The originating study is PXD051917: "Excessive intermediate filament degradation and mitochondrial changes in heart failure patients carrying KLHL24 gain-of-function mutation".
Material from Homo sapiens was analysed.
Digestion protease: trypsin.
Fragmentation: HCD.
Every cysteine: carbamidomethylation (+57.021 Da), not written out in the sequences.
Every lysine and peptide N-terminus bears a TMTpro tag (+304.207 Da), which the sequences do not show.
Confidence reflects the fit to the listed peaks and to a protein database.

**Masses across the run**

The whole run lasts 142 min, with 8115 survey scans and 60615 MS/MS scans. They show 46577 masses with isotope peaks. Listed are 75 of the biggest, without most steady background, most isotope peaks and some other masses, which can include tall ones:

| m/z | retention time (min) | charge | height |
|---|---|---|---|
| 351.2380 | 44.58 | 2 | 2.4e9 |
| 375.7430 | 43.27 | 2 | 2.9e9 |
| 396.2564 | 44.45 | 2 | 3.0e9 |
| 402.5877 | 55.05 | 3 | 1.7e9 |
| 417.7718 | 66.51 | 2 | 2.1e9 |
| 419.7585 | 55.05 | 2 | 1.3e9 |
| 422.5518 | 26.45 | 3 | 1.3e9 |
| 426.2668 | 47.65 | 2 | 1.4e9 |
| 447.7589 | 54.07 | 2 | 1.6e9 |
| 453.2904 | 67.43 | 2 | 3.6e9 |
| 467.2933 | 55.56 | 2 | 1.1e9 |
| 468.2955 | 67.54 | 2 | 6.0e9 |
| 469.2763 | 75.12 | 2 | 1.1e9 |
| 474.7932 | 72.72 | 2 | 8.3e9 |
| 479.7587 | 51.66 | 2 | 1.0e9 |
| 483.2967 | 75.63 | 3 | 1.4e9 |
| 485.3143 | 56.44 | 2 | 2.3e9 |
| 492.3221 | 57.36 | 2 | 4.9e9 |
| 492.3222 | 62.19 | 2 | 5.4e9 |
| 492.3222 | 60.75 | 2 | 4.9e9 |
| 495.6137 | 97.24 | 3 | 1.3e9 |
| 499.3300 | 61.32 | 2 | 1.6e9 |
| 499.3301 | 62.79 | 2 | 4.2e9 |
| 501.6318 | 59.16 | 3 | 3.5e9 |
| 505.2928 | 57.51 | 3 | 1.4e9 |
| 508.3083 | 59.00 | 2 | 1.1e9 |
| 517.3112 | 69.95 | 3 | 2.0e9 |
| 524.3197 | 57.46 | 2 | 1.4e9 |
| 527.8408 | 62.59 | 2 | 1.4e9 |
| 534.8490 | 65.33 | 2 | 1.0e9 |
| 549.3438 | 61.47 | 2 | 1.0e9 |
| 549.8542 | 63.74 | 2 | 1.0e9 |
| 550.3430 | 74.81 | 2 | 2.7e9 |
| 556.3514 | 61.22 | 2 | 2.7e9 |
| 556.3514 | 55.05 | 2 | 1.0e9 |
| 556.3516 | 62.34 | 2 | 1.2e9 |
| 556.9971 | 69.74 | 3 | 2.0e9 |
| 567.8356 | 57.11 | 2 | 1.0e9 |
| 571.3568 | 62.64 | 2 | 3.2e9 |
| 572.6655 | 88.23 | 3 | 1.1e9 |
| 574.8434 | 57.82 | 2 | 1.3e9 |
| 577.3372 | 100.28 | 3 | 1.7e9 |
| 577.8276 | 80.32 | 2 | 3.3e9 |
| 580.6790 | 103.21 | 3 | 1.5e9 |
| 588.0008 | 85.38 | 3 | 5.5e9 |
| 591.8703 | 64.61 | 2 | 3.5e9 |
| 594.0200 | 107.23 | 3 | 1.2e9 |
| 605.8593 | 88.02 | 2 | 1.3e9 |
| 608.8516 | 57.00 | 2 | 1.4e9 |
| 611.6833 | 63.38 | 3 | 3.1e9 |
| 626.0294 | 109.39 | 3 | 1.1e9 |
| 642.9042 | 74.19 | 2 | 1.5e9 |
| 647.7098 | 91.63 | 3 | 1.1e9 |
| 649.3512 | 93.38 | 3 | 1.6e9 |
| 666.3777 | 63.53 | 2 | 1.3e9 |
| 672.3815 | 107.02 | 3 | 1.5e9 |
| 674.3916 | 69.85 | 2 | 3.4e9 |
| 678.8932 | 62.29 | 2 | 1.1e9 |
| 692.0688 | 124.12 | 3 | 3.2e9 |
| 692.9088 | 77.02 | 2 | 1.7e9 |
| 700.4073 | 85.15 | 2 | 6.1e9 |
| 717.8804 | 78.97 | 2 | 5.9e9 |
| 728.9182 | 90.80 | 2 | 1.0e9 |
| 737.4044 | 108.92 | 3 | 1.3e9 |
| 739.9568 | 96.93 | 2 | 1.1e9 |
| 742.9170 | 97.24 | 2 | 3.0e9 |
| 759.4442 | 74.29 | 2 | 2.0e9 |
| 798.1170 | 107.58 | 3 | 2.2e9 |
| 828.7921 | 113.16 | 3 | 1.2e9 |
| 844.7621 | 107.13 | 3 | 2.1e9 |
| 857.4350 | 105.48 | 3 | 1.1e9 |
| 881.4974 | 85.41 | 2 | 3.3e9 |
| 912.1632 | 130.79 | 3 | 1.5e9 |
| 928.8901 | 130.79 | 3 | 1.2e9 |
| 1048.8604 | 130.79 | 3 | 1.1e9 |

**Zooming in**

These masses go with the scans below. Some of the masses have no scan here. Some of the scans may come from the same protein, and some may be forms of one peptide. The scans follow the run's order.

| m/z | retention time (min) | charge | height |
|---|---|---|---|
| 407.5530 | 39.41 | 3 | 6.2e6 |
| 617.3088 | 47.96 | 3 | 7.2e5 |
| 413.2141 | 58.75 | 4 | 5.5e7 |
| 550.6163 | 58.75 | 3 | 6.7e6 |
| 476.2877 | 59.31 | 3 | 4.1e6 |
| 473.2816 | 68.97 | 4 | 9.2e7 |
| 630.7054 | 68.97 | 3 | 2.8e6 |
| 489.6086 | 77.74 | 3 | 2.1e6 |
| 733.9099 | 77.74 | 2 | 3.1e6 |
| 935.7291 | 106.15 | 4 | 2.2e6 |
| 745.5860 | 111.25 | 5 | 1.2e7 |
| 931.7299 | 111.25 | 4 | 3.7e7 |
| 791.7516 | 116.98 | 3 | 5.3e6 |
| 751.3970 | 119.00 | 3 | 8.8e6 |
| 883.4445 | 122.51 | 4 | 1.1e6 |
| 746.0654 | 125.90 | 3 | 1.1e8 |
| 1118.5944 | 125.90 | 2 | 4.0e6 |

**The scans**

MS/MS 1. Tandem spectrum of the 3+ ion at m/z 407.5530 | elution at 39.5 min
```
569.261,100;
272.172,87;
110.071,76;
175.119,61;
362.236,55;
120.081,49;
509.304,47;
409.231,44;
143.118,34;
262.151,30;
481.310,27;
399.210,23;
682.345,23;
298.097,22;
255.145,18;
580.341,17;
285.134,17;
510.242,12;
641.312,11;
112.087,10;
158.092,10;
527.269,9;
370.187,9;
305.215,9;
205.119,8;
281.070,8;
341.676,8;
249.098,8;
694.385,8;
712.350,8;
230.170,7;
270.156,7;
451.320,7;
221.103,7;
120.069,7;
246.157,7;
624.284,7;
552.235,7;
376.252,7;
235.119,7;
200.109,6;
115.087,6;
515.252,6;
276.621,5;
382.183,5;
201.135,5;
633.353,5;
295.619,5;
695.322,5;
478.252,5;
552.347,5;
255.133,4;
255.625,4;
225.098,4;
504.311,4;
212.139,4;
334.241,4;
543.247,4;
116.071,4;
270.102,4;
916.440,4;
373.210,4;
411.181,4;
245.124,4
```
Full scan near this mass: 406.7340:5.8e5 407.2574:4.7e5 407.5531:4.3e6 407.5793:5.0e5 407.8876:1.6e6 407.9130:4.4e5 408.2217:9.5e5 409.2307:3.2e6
Matched peaks: 110.071 -> Imm-H; 112.087 -> Imm-R-NH3; 120.081 -> Imm-F; 158.092 -> y1-NH3; 175.119 -> y1; 200.109 -> y3++; 225.098 -> int(HS); 245.124 -> y2-NH3; 255.133 -> y4-H2O++; 255.625 -> y4-NH3++; 262.151 -> y2; 305.215 -> whole tag; 334.241 -> a1; 362.236 -> b1; 382.183 -> y3-NH3; 399.210 -> y3; 481.310 -> a2; 509.304 -> b2; 510.242 -> y4-NH3; 515.252 -> b7-NH3++; 527.269 -> y4; 552.347 -> a3; 580.341 -> b3; 624.284 -> y5-NH3; 641.312 -> y5; 694.385 -> b4; 695.322 -> y6-NH3; 712.350 -> y6
Top candidate: GFANQHSR - 0.99

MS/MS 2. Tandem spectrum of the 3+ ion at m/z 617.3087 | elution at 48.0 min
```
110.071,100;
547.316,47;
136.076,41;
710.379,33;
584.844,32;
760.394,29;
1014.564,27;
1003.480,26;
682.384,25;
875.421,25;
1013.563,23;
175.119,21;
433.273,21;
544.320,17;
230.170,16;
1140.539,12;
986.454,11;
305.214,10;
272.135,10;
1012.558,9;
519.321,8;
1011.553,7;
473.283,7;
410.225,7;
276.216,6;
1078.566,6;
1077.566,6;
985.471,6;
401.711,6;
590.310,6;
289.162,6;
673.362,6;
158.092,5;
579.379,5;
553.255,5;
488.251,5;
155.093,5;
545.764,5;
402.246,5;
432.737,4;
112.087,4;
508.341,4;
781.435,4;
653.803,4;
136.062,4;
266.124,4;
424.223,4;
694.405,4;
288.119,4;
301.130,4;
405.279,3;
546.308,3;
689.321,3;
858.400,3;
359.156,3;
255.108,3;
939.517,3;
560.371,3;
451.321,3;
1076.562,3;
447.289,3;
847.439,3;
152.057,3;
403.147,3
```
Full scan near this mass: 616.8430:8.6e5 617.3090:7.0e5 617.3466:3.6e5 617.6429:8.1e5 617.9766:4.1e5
Matched peaks: 110.071 -> Imm-H; 112.087 -> Imm-R-NH3; 136.076 -> Imm-Y; 158.092 -> y1-NH3; 175.119 -> y1; 266.124 -> int(HQ); 272.135 -> y2-NH3; 288.119 -> int(SEA); 289.162 -> y2; 301.130 -> int(YH); 305.214 -> whole tag; 359.156 -> int(SEAA); 402.246 -> y3; 403.147 -> int(DSEA); 405.279 -> a1; 424.223 -> b4++; 433.273 -> b1; 473.283 -> y4; 488.251 -> b5++; 519.321 -> a2; 544.320 -> y5; 545.764 -> b6++; 547.316 -> b2; 653.803 -> b8++; 673.362 -> y6; 682.384 -> a3; 689.321 -> b9++; 710.379 -> b3; 760.394 -> y7; 847.439 -> b4; 858.400 -> y8-NH3; 875.421 -> y8; 985.471 -> y9-H2O; 986.454 -> y9-NH3; 1003.480 -> y9; 1140.539 -> y10
Top candidate: QNYHQDSEAAINR - 0.99

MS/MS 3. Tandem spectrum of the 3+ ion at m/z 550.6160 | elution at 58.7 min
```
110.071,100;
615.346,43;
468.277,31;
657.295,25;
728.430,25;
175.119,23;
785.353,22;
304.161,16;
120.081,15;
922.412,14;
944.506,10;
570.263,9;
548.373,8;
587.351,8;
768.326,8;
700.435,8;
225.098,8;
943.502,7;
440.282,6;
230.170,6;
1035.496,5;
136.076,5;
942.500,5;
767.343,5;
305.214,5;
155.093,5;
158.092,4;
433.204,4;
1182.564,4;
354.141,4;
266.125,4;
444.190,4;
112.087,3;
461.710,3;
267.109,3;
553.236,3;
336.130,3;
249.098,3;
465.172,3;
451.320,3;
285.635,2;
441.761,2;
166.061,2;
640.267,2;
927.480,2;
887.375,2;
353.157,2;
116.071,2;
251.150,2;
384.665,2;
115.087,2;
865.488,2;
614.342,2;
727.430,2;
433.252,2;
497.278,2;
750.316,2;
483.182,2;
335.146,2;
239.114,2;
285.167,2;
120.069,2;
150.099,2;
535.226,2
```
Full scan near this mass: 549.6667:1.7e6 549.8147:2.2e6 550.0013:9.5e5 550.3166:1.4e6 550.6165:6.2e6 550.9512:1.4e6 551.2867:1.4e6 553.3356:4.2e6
Matched peaks: 110.071 -> Imm-H; 112.087 -> Imm-R-NH3; 120.081 -> Imm-F; 136.076 -> Imm-Y; 158.092 -> y1-NH3; 175.119 -> y1; 225.098 -> int(SH); 239.114 -> int(HE-CO); 249.098 -> int(HE-H2O); 251.150 -> int(LH); 266.125 -> int(HQ); 267.109 -> int(HE); 285.635 -> y4++; 304.161 -> y2; 305.214 -> whole tag; 335.146 -> int(HQS-H2O); 336.130 -> int(SHE-H2O); 353.157 -> int(HQS); 354.141 -> int(SHE); 384.665 -> y6-NH3++; 433.204 -> y3; 433.252 -> b4++; 440.282 -> a1; 461.710 -> y7++; 468.277 -> b1; 483.182 -> int(SHEE); 497.278 -> b5++; 553.236 -> y4-NH3; 570.263 -> y4; 587.351 -> a2; 615.346 -> b2; 640.267 -> y5-NH3; 657.295 -> y5; 700.435 -> a3; 728.430 -> b3; 767.343 -> y6-H2O; 768.326 -> y6-NH3; 785.353 -> y6; 865.488 -> b4; 922.412 -> y7; 1035.496 -> y8; 1182.564 -> y9
Top candidate: YFLHQSHEER - 0.99

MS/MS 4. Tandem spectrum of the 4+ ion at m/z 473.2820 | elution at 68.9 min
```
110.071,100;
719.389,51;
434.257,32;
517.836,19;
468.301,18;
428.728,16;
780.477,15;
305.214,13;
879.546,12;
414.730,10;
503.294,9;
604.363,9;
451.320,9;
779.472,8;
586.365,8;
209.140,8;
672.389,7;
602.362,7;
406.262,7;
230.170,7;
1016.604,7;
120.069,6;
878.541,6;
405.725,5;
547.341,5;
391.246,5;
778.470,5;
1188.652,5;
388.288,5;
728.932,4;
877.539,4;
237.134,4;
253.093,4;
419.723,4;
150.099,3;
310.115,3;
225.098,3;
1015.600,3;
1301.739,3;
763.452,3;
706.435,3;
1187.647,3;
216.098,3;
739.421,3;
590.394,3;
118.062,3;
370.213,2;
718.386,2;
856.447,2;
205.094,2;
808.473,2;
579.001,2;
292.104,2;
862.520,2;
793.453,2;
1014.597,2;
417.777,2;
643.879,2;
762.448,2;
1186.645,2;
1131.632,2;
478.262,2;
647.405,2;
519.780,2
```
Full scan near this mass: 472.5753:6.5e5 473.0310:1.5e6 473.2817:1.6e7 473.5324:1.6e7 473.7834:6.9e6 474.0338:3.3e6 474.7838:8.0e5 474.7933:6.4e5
Matched peaks: 110.071 -> Imm-H; 209.140 -> int(HV-CO); 216.098 -> int(TN); 225.098 -> int(DH-CO); 237.134 -> int(HV); 253.093 -> int(DH); 305.214 -> whole tag; 310.115 -> int(GDH); 391.246 -> y7+++; 406.262 -> a1; 417.777 -> y4++; 419.723 -> b5-H2O++; 428.728 -> b5++; 434.257 -> b1; 451.320 -> y1; 468.301 -> y5++; 478.262 -> b6++; 517.836 -> y6++; 519.780 -> b7-H2O++; 547.341 -> b2; 586.365 -> y7++; 590.394 -> y2-NH3; 604.363 -> b3; 643.879 -> y8++; 672.389 -> y9++; 719.389 -> b4; 728.932 -> y10++; 856.447 -> b5
Top candidate: ELGDHVTNLRK - 0.99

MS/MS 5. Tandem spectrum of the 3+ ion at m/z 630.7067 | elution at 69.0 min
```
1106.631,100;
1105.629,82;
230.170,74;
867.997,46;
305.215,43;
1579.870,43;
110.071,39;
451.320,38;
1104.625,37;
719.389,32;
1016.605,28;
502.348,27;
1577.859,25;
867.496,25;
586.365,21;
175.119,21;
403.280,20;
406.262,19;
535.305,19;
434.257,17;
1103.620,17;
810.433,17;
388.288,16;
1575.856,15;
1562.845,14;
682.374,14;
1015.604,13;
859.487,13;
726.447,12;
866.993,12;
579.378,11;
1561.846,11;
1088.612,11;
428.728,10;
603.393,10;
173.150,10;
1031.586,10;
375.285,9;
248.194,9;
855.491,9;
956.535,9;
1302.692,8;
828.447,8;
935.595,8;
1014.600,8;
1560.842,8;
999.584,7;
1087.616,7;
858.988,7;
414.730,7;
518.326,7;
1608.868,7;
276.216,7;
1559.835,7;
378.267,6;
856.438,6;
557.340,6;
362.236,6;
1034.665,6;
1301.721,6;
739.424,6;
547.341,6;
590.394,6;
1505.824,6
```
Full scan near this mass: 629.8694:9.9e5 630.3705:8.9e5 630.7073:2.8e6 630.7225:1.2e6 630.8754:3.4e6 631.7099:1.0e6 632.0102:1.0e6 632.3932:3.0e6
Same neutral mass as scan 4, in a different charge state and at about the same time. Shared peaks include scan 4's b1, b2, b4, b5++, y1 and y7++.
Matched peaks: 110.071 -> Imm-H; 305.215 -> whole tag; 406.262 -> a1; 428.728 -> b5++; 434.257 -> b1; 451.320 -> y1; 547.341 -> b2; 586.365 -> y7++; 590.394 -> y2-NH3; 719.389 -> b4; 935.595 -> y5; 1034.665 -> y6
Top candidate: ELGDHVTNLRK - 0.99

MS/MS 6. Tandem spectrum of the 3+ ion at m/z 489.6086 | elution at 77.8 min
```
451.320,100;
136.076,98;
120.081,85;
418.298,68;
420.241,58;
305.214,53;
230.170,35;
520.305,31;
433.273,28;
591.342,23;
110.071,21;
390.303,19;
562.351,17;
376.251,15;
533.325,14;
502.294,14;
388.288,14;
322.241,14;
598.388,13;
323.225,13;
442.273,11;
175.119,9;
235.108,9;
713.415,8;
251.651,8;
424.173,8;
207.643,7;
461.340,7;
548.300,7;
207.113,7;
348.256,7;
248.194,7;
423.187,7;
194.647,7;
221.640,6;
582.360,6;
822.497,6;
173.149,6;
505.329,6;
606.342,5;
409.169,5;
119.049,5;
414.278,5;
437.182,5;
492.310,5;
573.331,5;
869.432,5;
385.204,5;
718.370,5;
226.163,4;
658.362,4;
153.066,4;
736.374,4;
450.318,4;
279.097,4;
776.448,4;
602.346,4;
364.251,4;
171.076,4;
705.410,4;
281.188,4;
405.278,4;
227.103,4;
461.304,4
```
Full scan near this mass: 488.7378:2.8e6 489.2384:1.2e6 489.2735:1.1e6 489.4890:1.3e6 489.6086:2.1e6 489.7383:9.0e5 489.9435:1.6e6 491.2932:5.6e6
Matched peaks: 120.081 -> Imm-F; 136.076 -> Imm-Y; 207.113 -> int(AY-CO); 226.163 -> y1++; 235.108 -> int(AY); 279.097 -> int(YD); 305.214 -> whole tag; 405.278 -> a1; 433.273 -> b1; 451.320 -> y1; 492.310 -> a2; 502.294 -> b2-H2O; 520.305 -> b2; 573.331 -> b3-H2O; 591.342 -> b3; 598.388 -> y2; 713.415 -> y3; 869.432 -> b5
Top candidate: QSAYDFK - 0.99

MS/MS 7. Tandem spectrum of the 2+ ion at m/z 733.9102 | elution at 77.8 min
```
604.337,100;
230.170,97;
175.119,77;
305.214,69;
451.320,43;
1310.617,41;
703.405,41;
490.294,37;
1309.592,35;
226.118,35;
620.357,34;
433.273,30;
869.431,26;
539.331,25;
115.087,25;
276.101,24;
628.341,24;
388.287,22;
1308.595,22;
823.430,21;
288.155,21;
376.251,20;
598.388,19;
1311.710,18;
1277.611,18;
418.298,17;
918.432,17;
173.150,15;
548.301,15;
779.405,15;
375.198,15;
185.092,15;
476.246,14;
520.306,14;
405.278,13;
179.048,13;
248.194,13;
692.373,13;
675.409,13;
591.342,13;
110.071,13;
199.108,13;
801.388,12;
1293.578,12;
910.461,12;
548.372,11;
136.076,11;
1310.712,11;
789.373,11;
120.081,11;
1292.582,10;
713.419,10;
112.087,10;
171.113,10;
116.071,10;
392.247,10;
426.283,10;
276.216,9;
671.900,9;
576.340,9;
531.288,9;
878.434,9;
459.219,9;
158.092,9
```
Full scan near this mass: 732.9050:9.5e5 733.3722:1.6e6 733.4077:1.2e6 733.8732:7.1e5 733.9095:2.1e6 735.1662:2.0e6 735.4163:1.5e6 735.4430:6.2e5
The same neutral mass as scan 6, at another charge and at about the same time. The peaks in common include that scan's b1, b2, b3, b5, y1, y2 and y3.
Matched peaks: 120.081 -> Imm-F; 136.076 -> Imm-Y; 305.214 -> whole tag; 405.278 -> a1; 433.273 -> b1; 451.320 -> y1; 520.306 -> b2; 591.342 -> b3; 598.388 -> y2; 713.419 -> y3; 869.431 -> b5
Top candidate: QSAYDFK - 0.90

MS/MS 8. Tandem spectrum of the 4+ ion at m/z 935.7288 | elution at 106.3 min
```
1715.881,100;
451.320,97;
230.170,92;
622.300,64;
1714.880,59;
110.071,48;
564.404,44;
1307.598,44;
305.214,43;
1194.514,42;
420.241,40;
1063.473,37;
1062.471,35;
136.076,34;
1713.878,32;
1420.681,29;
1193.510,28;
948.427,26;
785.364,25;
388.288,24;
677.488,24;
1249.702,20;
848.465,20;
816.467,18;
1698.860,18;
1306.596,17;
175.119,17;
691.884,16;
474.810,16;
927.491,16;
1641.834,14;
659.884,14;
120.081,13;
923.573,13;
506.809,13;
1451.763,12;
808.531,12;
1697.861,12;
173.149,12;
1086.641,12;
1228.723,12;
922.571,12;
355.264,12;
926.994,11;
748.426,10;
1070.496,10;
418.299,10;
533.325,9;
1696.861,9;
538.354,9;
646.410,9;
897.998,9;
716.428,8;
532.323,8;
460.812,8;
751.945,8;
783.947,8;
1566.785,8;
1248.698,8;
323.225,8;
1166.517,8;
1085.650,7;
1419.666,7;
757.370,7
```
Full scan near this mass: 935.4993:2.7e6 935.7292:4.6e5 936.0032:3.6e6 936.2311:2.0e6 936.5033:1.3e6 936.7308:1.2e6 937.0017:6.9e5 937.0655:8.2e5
Matched peaks: 110.071 -> Imm-H; 120.081 -> Imm-F; 136.076 -> Imm-Y; 305.214 -> whole tag; 506.809 -> b4++; 691.884 -> b8++; 748.426 -> b9++; 783.947 -> b10++; 848.465 -> b11++; 1419.666 -> y24-H2O++
Top candidate: KM[Oxidation]GAPESGLAEYLFDKHTLGDSDNES - 0.60
Likely co-fragmented peptide: DSDYYNMLLK (2+, m/z 935.50): 451.320 -> y1; 564.404 -> y2; 622.300 -> b3; 677.488 -> y3; 785.364 -> b4; 808.531 -> y4; 922.571 -> y5; 948.427 -> b5; 1062.471 -> b6; 1193.510 -> b7; 1248.698 -> y7; 1306.596 -> b8

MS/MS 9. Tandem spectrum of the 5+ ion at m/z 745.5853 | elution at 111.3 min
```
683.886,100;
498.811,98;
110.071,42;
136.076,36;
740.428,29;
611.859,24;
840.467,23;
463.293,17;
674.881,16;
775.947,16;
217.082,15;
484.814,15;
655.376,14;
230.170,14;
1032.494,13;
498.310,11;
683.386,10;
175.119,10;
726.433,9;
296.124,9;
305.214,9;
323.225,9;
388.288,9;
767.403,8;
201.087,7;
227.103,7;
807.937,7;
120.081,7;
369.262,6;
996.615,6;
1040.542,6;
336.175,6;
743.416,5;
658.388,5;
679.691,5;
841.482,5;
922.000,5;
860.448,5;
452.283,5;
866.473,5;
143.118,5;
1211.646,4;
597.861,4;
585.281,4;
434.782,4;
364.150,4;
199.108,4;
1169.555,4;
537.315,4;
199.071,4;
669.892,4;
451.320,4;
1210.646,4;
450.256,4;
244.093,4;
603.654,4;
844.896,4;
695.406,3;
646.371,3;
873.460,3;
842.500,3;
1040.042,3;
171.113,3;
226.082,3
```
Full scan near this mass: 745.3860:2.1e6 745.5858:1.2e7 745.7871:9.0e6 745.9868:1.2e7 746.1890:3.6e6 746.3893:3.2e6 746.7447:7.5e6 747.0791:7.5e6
Matched peaks: 110.071 -> Imm-H; 120.081 -> Imm-F; 136.076 -> Imm-Y; 143.118 -> int(GL-CO); 171.113 -> int(GL); 199.108 -> int(PE-CO); 201.087 -> int(AE); 217.082 -> y2-H2O; 226.082 -> int(NE-H2O); 227.103 -> int(PE); 244.093 -> int(NE); 305.214 -> whole tag; 364.150 -> int(AEY); 369.262 -> b1++; 434.782 -> b2++; 463.293 -> b3++; 498.811 -> b4++; 611.859 -> b6++; 646.371 -> b7-H2O++; 655.376 -> b7++; 674.881 -> b8-H2O++; 683.886 -> b8++; 695.406 -> int(FDK); 740.428 -> b9++; 775.947 -> b10++; 840.467 -> b11++; 922.000 -> b12++; 996.615 -> b4
Top candidate: KMGAPESGLAEYLFDKHTLGDSDNES - 0.90

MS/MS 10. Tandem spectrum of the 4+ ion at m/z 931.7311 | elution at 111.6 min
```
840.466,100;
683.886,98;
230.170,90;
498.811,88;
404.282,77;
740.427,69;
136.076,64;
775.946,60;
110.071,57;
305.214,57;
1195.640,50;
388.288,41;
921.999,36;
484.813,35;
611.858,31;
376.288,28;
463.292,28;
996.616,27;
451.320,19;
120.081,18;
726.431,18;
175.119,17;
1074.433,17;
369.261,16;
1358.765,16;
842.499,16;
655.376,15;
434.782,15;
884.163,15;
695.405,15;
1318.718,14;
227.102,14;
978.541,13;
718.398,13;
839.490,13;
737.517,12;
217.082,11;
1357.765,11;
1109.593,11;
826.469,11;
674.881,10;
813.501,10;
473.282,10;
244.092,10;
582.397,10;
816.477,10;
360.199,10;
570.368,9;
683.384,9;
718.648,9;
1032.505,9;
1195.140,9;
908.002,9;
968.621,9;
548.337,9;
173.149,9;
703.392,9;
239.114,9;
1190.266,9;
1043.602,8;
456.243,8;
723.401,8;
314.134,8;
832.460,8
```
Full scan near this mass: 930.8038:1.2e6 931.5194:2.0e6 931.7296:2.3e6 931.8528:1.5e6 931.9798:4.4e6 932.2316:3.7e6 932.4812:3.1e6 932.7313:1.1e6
The same neutral mass as scan 9, in a different charge state and at about the same time. The peaks in common include that scan's b4++, b6++, b7++, b8++, b9++, b10++, b11++ and b12++.
Matched peaks: 110.071 -> Imm-H; 120.081 -> Imm-F; 136.076 -> Imm-Y; 217.082 -> y2-H2O; 227.102 -> int(PE); 239.114 -> int(HT); 244.092 -> int(NE); 305.214 -> whole tag; 314.134 -> int(PES); 369.261 -> b1++; 434.782 -> b2++; 463.292 -> b3++; 498.811 -> b4++; 548.337 -> int(DK); 570.368 -> int(KH); 611.858 -> b6++; 655.376 -> b7++; 674.881 -> b8-H2O++; 683.886 -> b8++; 695.405 -> int(FDK); 737.517 -> b1; 740.427 -> b9++; 775.946 -> b10++; 832.460 -> int(FDKH); 840.466 -> b11++; 884.163 -> b16+++; 921.999 -> b12++; 968.621 -> a4; 978.541 -> b13++; 996.616 -> b4; 1074.433 -> y10; 1109.593 -> b15++
Top candidate: KMGAPESGLAEYLFDKHTLGDSDNES - 0.99
Likely co-fragmented peptide: VPEEEKDTNVQVLMVLGAGR (3+, m/z 931.52): 175.119 -> y1; 360.199 -> y4; 473.282 -> y5; 703.392 -> y7; 816.477 -> y8; 1043.602 -> y10; 1357.765 -> y13

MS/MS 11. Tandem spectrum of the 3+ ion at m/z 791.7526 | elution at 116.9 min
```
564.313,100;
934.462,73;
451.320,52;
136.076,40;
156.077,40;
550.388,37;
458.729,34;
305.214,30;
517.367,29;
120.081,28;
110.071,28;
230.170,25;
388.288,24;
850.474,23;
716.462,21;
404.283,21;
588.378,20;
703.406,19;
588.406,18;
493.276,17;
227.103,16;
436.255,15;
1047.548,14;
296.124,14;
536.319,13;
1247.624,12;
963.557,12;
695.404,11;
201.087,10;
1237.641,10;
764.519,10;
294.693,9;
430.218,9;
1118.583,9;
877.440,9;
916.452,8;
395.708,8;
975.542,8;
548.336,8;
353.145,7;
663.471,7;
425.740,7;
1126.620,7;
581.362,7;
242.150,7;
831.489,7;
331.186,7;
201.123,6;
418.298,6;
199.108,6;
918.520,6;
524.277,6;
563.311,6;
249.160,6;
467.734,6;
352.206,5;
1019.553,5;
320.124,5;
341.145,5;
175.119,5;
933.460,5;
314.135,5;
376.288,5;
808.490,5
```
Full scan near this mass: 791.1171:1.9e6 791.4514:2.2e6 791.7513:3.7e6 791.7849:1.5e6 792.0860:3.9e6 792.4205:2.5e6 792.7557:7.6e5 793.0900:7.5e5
Matched peaks: 110.071 -> Imm-H; 120.081 -> Imm-F; 136.076 -> Imm-Y; 156.077 -> y1; 199.108 -> int(PE-CO); 201.087 -> int(AE); 227.103 -> int(PE); 242.150 -> int(GLA); 294.693 -> y2++; 296.124 -> int(PES-H2O); 305.214 -> whole tag; 314.135 -> int(PES); 352.206 -> y3++; 425.740 -> y4++; 436.255 -> b1; 493.276 -> b2; 536.319 -> a3; 548.336 -> int(DK); 564.313 -> b3; 588.378 -> y2; 695.404 -> int(FDK); 703.406 -> y3; 808.490 -> int(LFDK); 850.474 -> y4; 877.440 -> b6; 916.452 -> b7-H2O; 934.462 -> b7; 963.557 -> y5; 1019.553 -> a8; 1047.548 -> b8; 1118.583 -> b9; 1126.620 -> y6; 1247.624 -> b10
Top candidate: MGAPESGLAEYLFDKH - 0.99

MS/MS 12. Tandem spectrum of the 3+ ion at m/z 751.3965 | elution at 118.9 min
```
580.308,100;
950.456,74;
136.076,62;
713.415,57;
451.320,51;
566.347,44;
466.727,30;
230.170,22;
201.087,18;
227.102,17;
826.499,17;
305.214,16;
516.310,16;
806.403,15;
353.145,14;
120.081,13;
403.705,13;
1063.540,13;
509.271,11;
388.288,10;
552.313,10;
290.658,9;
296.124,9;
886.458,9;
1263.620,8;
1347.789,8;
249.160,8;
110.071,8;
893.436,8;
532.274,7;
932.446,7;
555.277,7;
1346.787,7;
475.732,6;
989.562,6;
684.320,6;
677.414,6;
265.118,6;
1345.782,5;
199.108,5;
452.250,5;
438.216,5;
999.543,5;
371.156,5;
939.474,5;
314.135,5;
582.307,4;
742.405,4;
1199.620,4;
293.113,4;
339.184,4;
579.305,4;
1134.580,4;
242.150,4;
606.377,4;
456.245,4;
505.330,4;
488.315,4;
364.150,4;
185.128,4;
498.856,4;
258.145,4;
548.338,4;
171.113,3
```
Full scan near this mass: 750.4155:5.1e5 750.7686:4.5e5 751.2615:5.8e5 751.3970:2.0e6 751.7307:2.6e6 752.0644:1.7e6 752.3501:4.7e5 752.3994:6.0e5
Matched peaks: 120.081 -> Imm-F; 136.076 -> Imm-Y; 171.113 -> int(GL); 185.128 -> int(LA); 199.108 -> int(PE-CO); 201.087 -> int(AE); 227.102 -> int(PE); 242.150 -> int(GLA); 258.145 -> int(SGL); 265.118 -> int(EY-CO); 293.113 -> int(EY); 296.124 -> int(PES-H2O); 305.214 -> whole tag; 314.135 -> int(PES); 364.150 -> int(AEY); 371.156 -> int(PESG); 451.320 -> y1; 452.250 -> b1; 509.271 -> b2; 516.310 -> b3-CH4SO; 548.338 -> y2-H2O; 552.313 -> a3; 555.277 -> int(PESGLA); 566.347 -> y2; 580.308 -> b3; 713.415 -> y3; 742.405 -> b5-CH4SO; 806.403 -> b5; 826.499 -> y4; 886.458 -> b7-CH4SO; 893.436 -> b6; 932.446 -> b7-H2O; 950.456 -> b7; 989.562 -> y5; 999.543 -> b8-CH4SO; 1063.540 -> b8; 1134.580 -> b9; 1199.620 -> b10-CH4SO; 1263.620 -> b10
Top candidate: M[Oxidation]GAPESGLAEYLFDK - 0.99

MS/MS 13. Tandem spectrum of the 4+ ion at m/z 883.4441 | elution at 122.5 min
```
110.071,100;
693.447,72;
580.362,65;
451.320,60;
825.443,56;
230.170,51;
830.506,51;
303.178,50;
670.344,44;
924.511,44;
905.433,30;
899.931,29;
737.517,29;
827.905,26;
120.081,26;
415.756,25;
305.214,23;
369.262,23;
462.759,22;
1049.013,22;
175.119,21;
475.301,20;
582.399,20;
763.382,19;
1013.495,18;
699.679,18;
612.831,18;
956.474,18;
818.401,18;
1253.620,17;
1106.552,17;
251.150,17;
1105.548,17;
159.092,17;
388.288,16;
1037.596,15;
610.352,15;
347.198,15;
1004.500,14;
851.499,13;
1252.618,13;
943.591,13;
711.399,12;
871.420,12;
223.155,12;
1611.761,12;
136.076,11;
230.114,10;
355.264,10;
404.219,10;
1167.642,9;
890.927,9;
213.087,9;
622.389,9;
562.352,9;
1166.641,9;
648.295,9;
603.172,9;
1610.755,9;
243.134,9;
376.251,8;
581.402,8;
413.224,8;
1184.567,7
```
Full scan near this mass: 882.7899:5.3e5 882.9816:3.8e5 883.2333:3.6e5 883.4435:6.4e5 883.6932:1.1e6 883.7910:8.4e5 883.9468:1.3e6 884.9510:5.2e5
Matched peaks: 110.071 -> Imm-H; 159.092 -> Imm-W; 213.087 -> int(PD); 223.155 -> int(LH-CO); 243.134 -> int(LE); 251.150 -> int(LH); 305.214 -> whole tag; 369.262 -> b1++; 415.756 -> y4++; 451.320 -> y1; 475.301 -> b3++; 562.352 -> y2-H2O; 580.362 -> y2; 603.172 -> int(PDCDD); 612.831 -> b5++; 670.344 -> b6++; 693.447 -> y3; 737.517 -> b1; 763.382 -> b7++; 827.905 -> b8++; 830.506 -> y4; 871.420 -> b9++; 890.927 -> b10-H2O++; 899.931 -> b10++; 943.591 -> y5; 956.474 -> b11++; 1013.495 -> b12++; 1049.013 -> b13++
Top candidate: KPDCDDWESGLNAMECALHLEK - 0.99
Likely co-fragmented peptide: ASFTNVIETQFTVSGLTEDQR (3+, m/z 883.12): 175.119 -> y1; 303.178 -> y2; 610.352 -> b3; 648.295 -> y5; 711.399 -> b4; 818.401 -> y7; 825.443 -> b5; 905.433 -> y8; 924.511 -> b6; 1004.500 -> y9; 1037.596 -> b7; 1105.548 -> y10; 1166.641 -> b8; 1252.618 -> y11; 1610.755 -> y14

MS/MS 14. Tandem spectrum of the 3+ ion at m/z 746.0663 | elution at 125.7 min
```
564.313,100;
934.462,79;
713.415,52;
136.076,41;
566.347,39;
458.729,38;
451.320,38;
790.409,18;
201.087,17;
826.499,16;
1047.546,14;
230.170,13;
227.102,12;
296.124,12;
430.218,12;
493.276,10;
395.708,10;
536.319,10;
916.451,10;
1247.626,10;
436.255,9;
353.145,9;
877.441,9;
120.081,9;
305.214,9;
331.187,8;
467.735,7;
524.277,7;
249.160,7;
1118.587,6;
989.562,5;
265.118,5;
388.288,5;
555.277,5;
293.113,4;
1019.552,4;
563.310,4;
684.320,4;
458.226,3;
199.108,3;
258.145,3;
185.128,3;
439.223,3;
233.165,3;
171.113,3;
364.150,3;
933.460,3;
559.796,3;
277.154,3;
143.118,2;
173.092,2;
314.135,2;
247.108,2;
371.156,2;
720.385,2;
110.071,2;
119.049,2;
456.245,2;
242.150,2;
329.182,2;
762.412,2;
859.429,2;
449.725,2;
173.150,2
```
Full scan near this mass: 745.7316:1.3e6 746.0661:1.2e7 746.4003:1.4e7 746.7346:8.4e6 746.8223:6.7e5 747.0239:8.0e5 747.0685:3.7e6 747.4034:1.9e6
Relative to scan 12, this peptide measures about 15.99 Da lighter. Shared peaks include that scan's y1, y2, y3, y4 and y5. Shifted by that mass: that scan's b1 to 436.255, b2 to 493.276, b3 to 564.313, b5 to 790.409, b6 to 877.441.
Matched peaks: 120.081 -> Imm-F; 136.076 -> Imm-Y; 143.118 -> int(GL-CO); 171.113 -> int(GL); 173.092 -> int(AE-CO); 185.128 -> int(LA); 199.108 -> int(PE-CO); 201.087 -> int(AE); 227.102 -> int(PE); 242.150 -> int(GLA); 249.160 -> int(YL-CO); 258.145 -> int(SGL); 265.118 -> int(EY-CO); 277.154 -> int(YL); 293.113 -> int(EY); 296.124 -> int(PES-H2O); 305.214 -> whole tag; 314.135 -> int(PES); 329.182 -> int(SGLA); 364.150 -> int(AEY); 371.156 -> int(PESG); 436.255 -> b1; 451.320 -> y1; 493.276 -> b2; 536.319 -> a3; 555.277 -> int(PESGLA); 564.313 -> b3; 566.347 -> y2; 713.415 -> y3; 762.412 -> a5; 790.409 -> b5; 826.499 -> y4; 859.429 -> b6-H2O; 877.441 -> b6; 916.451 -> b7-H2O; 934.462 -> b7; 989.562 -> y5; 1019.552 -> a8; 1047.546 -> b8; 1118.587 -> b9; 1247.626 -> b10
Top candidate: MGAPESGLAEYLFDK - 0.99

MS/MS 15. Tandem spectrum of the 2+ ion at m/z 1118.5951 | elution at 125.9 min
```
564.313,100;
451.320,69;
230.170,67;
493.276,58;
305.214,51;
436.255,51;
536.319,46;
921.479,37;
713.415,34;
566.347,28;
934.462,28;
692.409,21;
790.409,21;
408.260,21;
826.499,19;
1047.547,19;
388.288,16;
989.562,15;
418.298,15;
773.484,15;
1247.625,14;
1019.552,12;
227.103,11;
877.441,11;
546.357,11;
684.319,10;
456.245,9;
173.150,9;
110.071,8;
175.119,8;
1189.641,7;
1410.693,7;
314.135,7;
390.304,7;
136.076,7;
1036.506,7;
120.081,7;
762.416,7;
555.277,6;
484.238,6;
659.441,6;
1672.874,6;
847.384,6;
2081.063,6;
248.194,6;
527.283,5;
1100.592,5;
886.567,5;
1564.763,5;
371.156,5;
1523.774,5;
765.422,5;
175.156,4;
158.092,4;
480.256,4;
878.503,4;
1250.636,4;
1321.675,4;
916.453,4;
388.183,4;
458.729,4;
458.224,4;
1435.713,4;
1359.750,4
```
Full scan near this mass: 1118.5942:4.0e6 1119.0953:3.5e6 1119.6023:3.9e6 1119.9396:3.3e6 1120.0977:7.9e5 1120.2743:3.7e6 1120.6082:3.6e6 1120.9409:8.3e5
Same neutral mass as scan 14, in a different charge state and at about the same time. Recurring here: that scan's b7, b8, b10, y1, y2, y3, y4 and y5.
Matched peaks: 120.081 -> Imm-F; 136.076 -> Imm-Y; 227.103 -> int(PE); 305.214 -> whole tag; 314.135 -> int(PES); 371.156 -> int(PESG); 408.260 -> a1; 436.255 -> b1; 451.320 -> y1; 484.238 -> int(PESGL); 493.276 -> b2; 536.319 -> a3; 555.277 -> int(PESGLA); 564.313 -> b3; 566.347 -> y2; 713.415 -> y3; 762.416 -> a5; 790.409 -> b5; 826.499 -> y4; 877.441 -> b6; 916.453 -> b7-H2O; 934.462 -> b7; 989.562 -> y5; 1019.552 -> a8; 1047.547 -> b8; 1189.641 -> y7; 1247.625 -> b10; 1359.750 -> y9; 1410.693 -> b11; 1523.774 -> b12; 1672.874 -> y12
Top candidate: MGAPESGLAEYLFDK - 0.99

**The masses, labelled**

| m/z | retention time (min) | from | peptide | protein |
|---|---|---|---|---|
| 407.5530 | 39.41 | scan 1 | GFANQHSR | STK25 |
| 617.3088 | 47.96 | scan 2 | QNYHQDSEAAINR | FTH1 |
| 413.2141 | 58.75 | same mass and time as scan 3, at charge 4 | YFLHQSHEER | FTH1 |
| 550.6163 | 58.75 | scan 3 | YFLHQSHEER | FTH1 |
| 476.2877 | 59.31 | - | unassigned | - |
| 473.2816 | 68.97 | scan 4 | ELGDHVTNLRK | FTH1 |
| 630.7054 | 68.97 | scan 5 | ELGDHVTNLRK | FTH1 |
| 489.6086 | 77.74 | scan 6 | QSAYDFK | STK25 |
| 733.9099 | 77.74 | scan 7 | QSAYDFK | STK25 |
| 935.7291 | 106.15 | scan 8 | KM[Oxidation]GAPESGLAEYLFDKHTLGDSDNES (uncertain) | FTH1, if the peptide is right |
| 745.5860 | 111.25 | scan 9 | KMGAPESGLAEYLFDKHTLGDSDNES | FTH1 |
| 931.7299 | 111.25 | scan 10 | KMGAPESGLAEYLFDKHTLGDSDNES | FTH1 |
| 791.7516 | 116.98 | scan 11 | MGAPESGLAEYLFDKH | FTH1 |
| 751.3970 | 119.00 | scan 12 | M[Oxidation]GAPESGLAEYLFDK | FTH1 |
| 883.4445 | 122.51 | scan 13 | KPDCDDWESGLNAMECALHLEK | FTH1 |
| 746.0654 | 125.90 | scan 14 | MGAPESGLAEYLFDK | FTH1 |
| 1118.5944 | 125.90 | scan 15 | MGAPESGLAEYLFDK | FTH1 |

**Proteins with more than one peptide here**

- Scans 1, 6 and 7: 2 peptides of Serine/threonine-protein kinase 25 (STK25, O00506). These scans cover residues 6-13 and 189-195 of its 426 residues.
- Scans 2, 3, 4, 5, 9, 10, 11, 12, 13, 14 and 15: 7 peptides of Ferritin heavy chain (FTH1, P02794). These scans cover residues 11-23, 55-64, 88-109 and 148-183 of its 183 residues. Scan 8 may belong here too.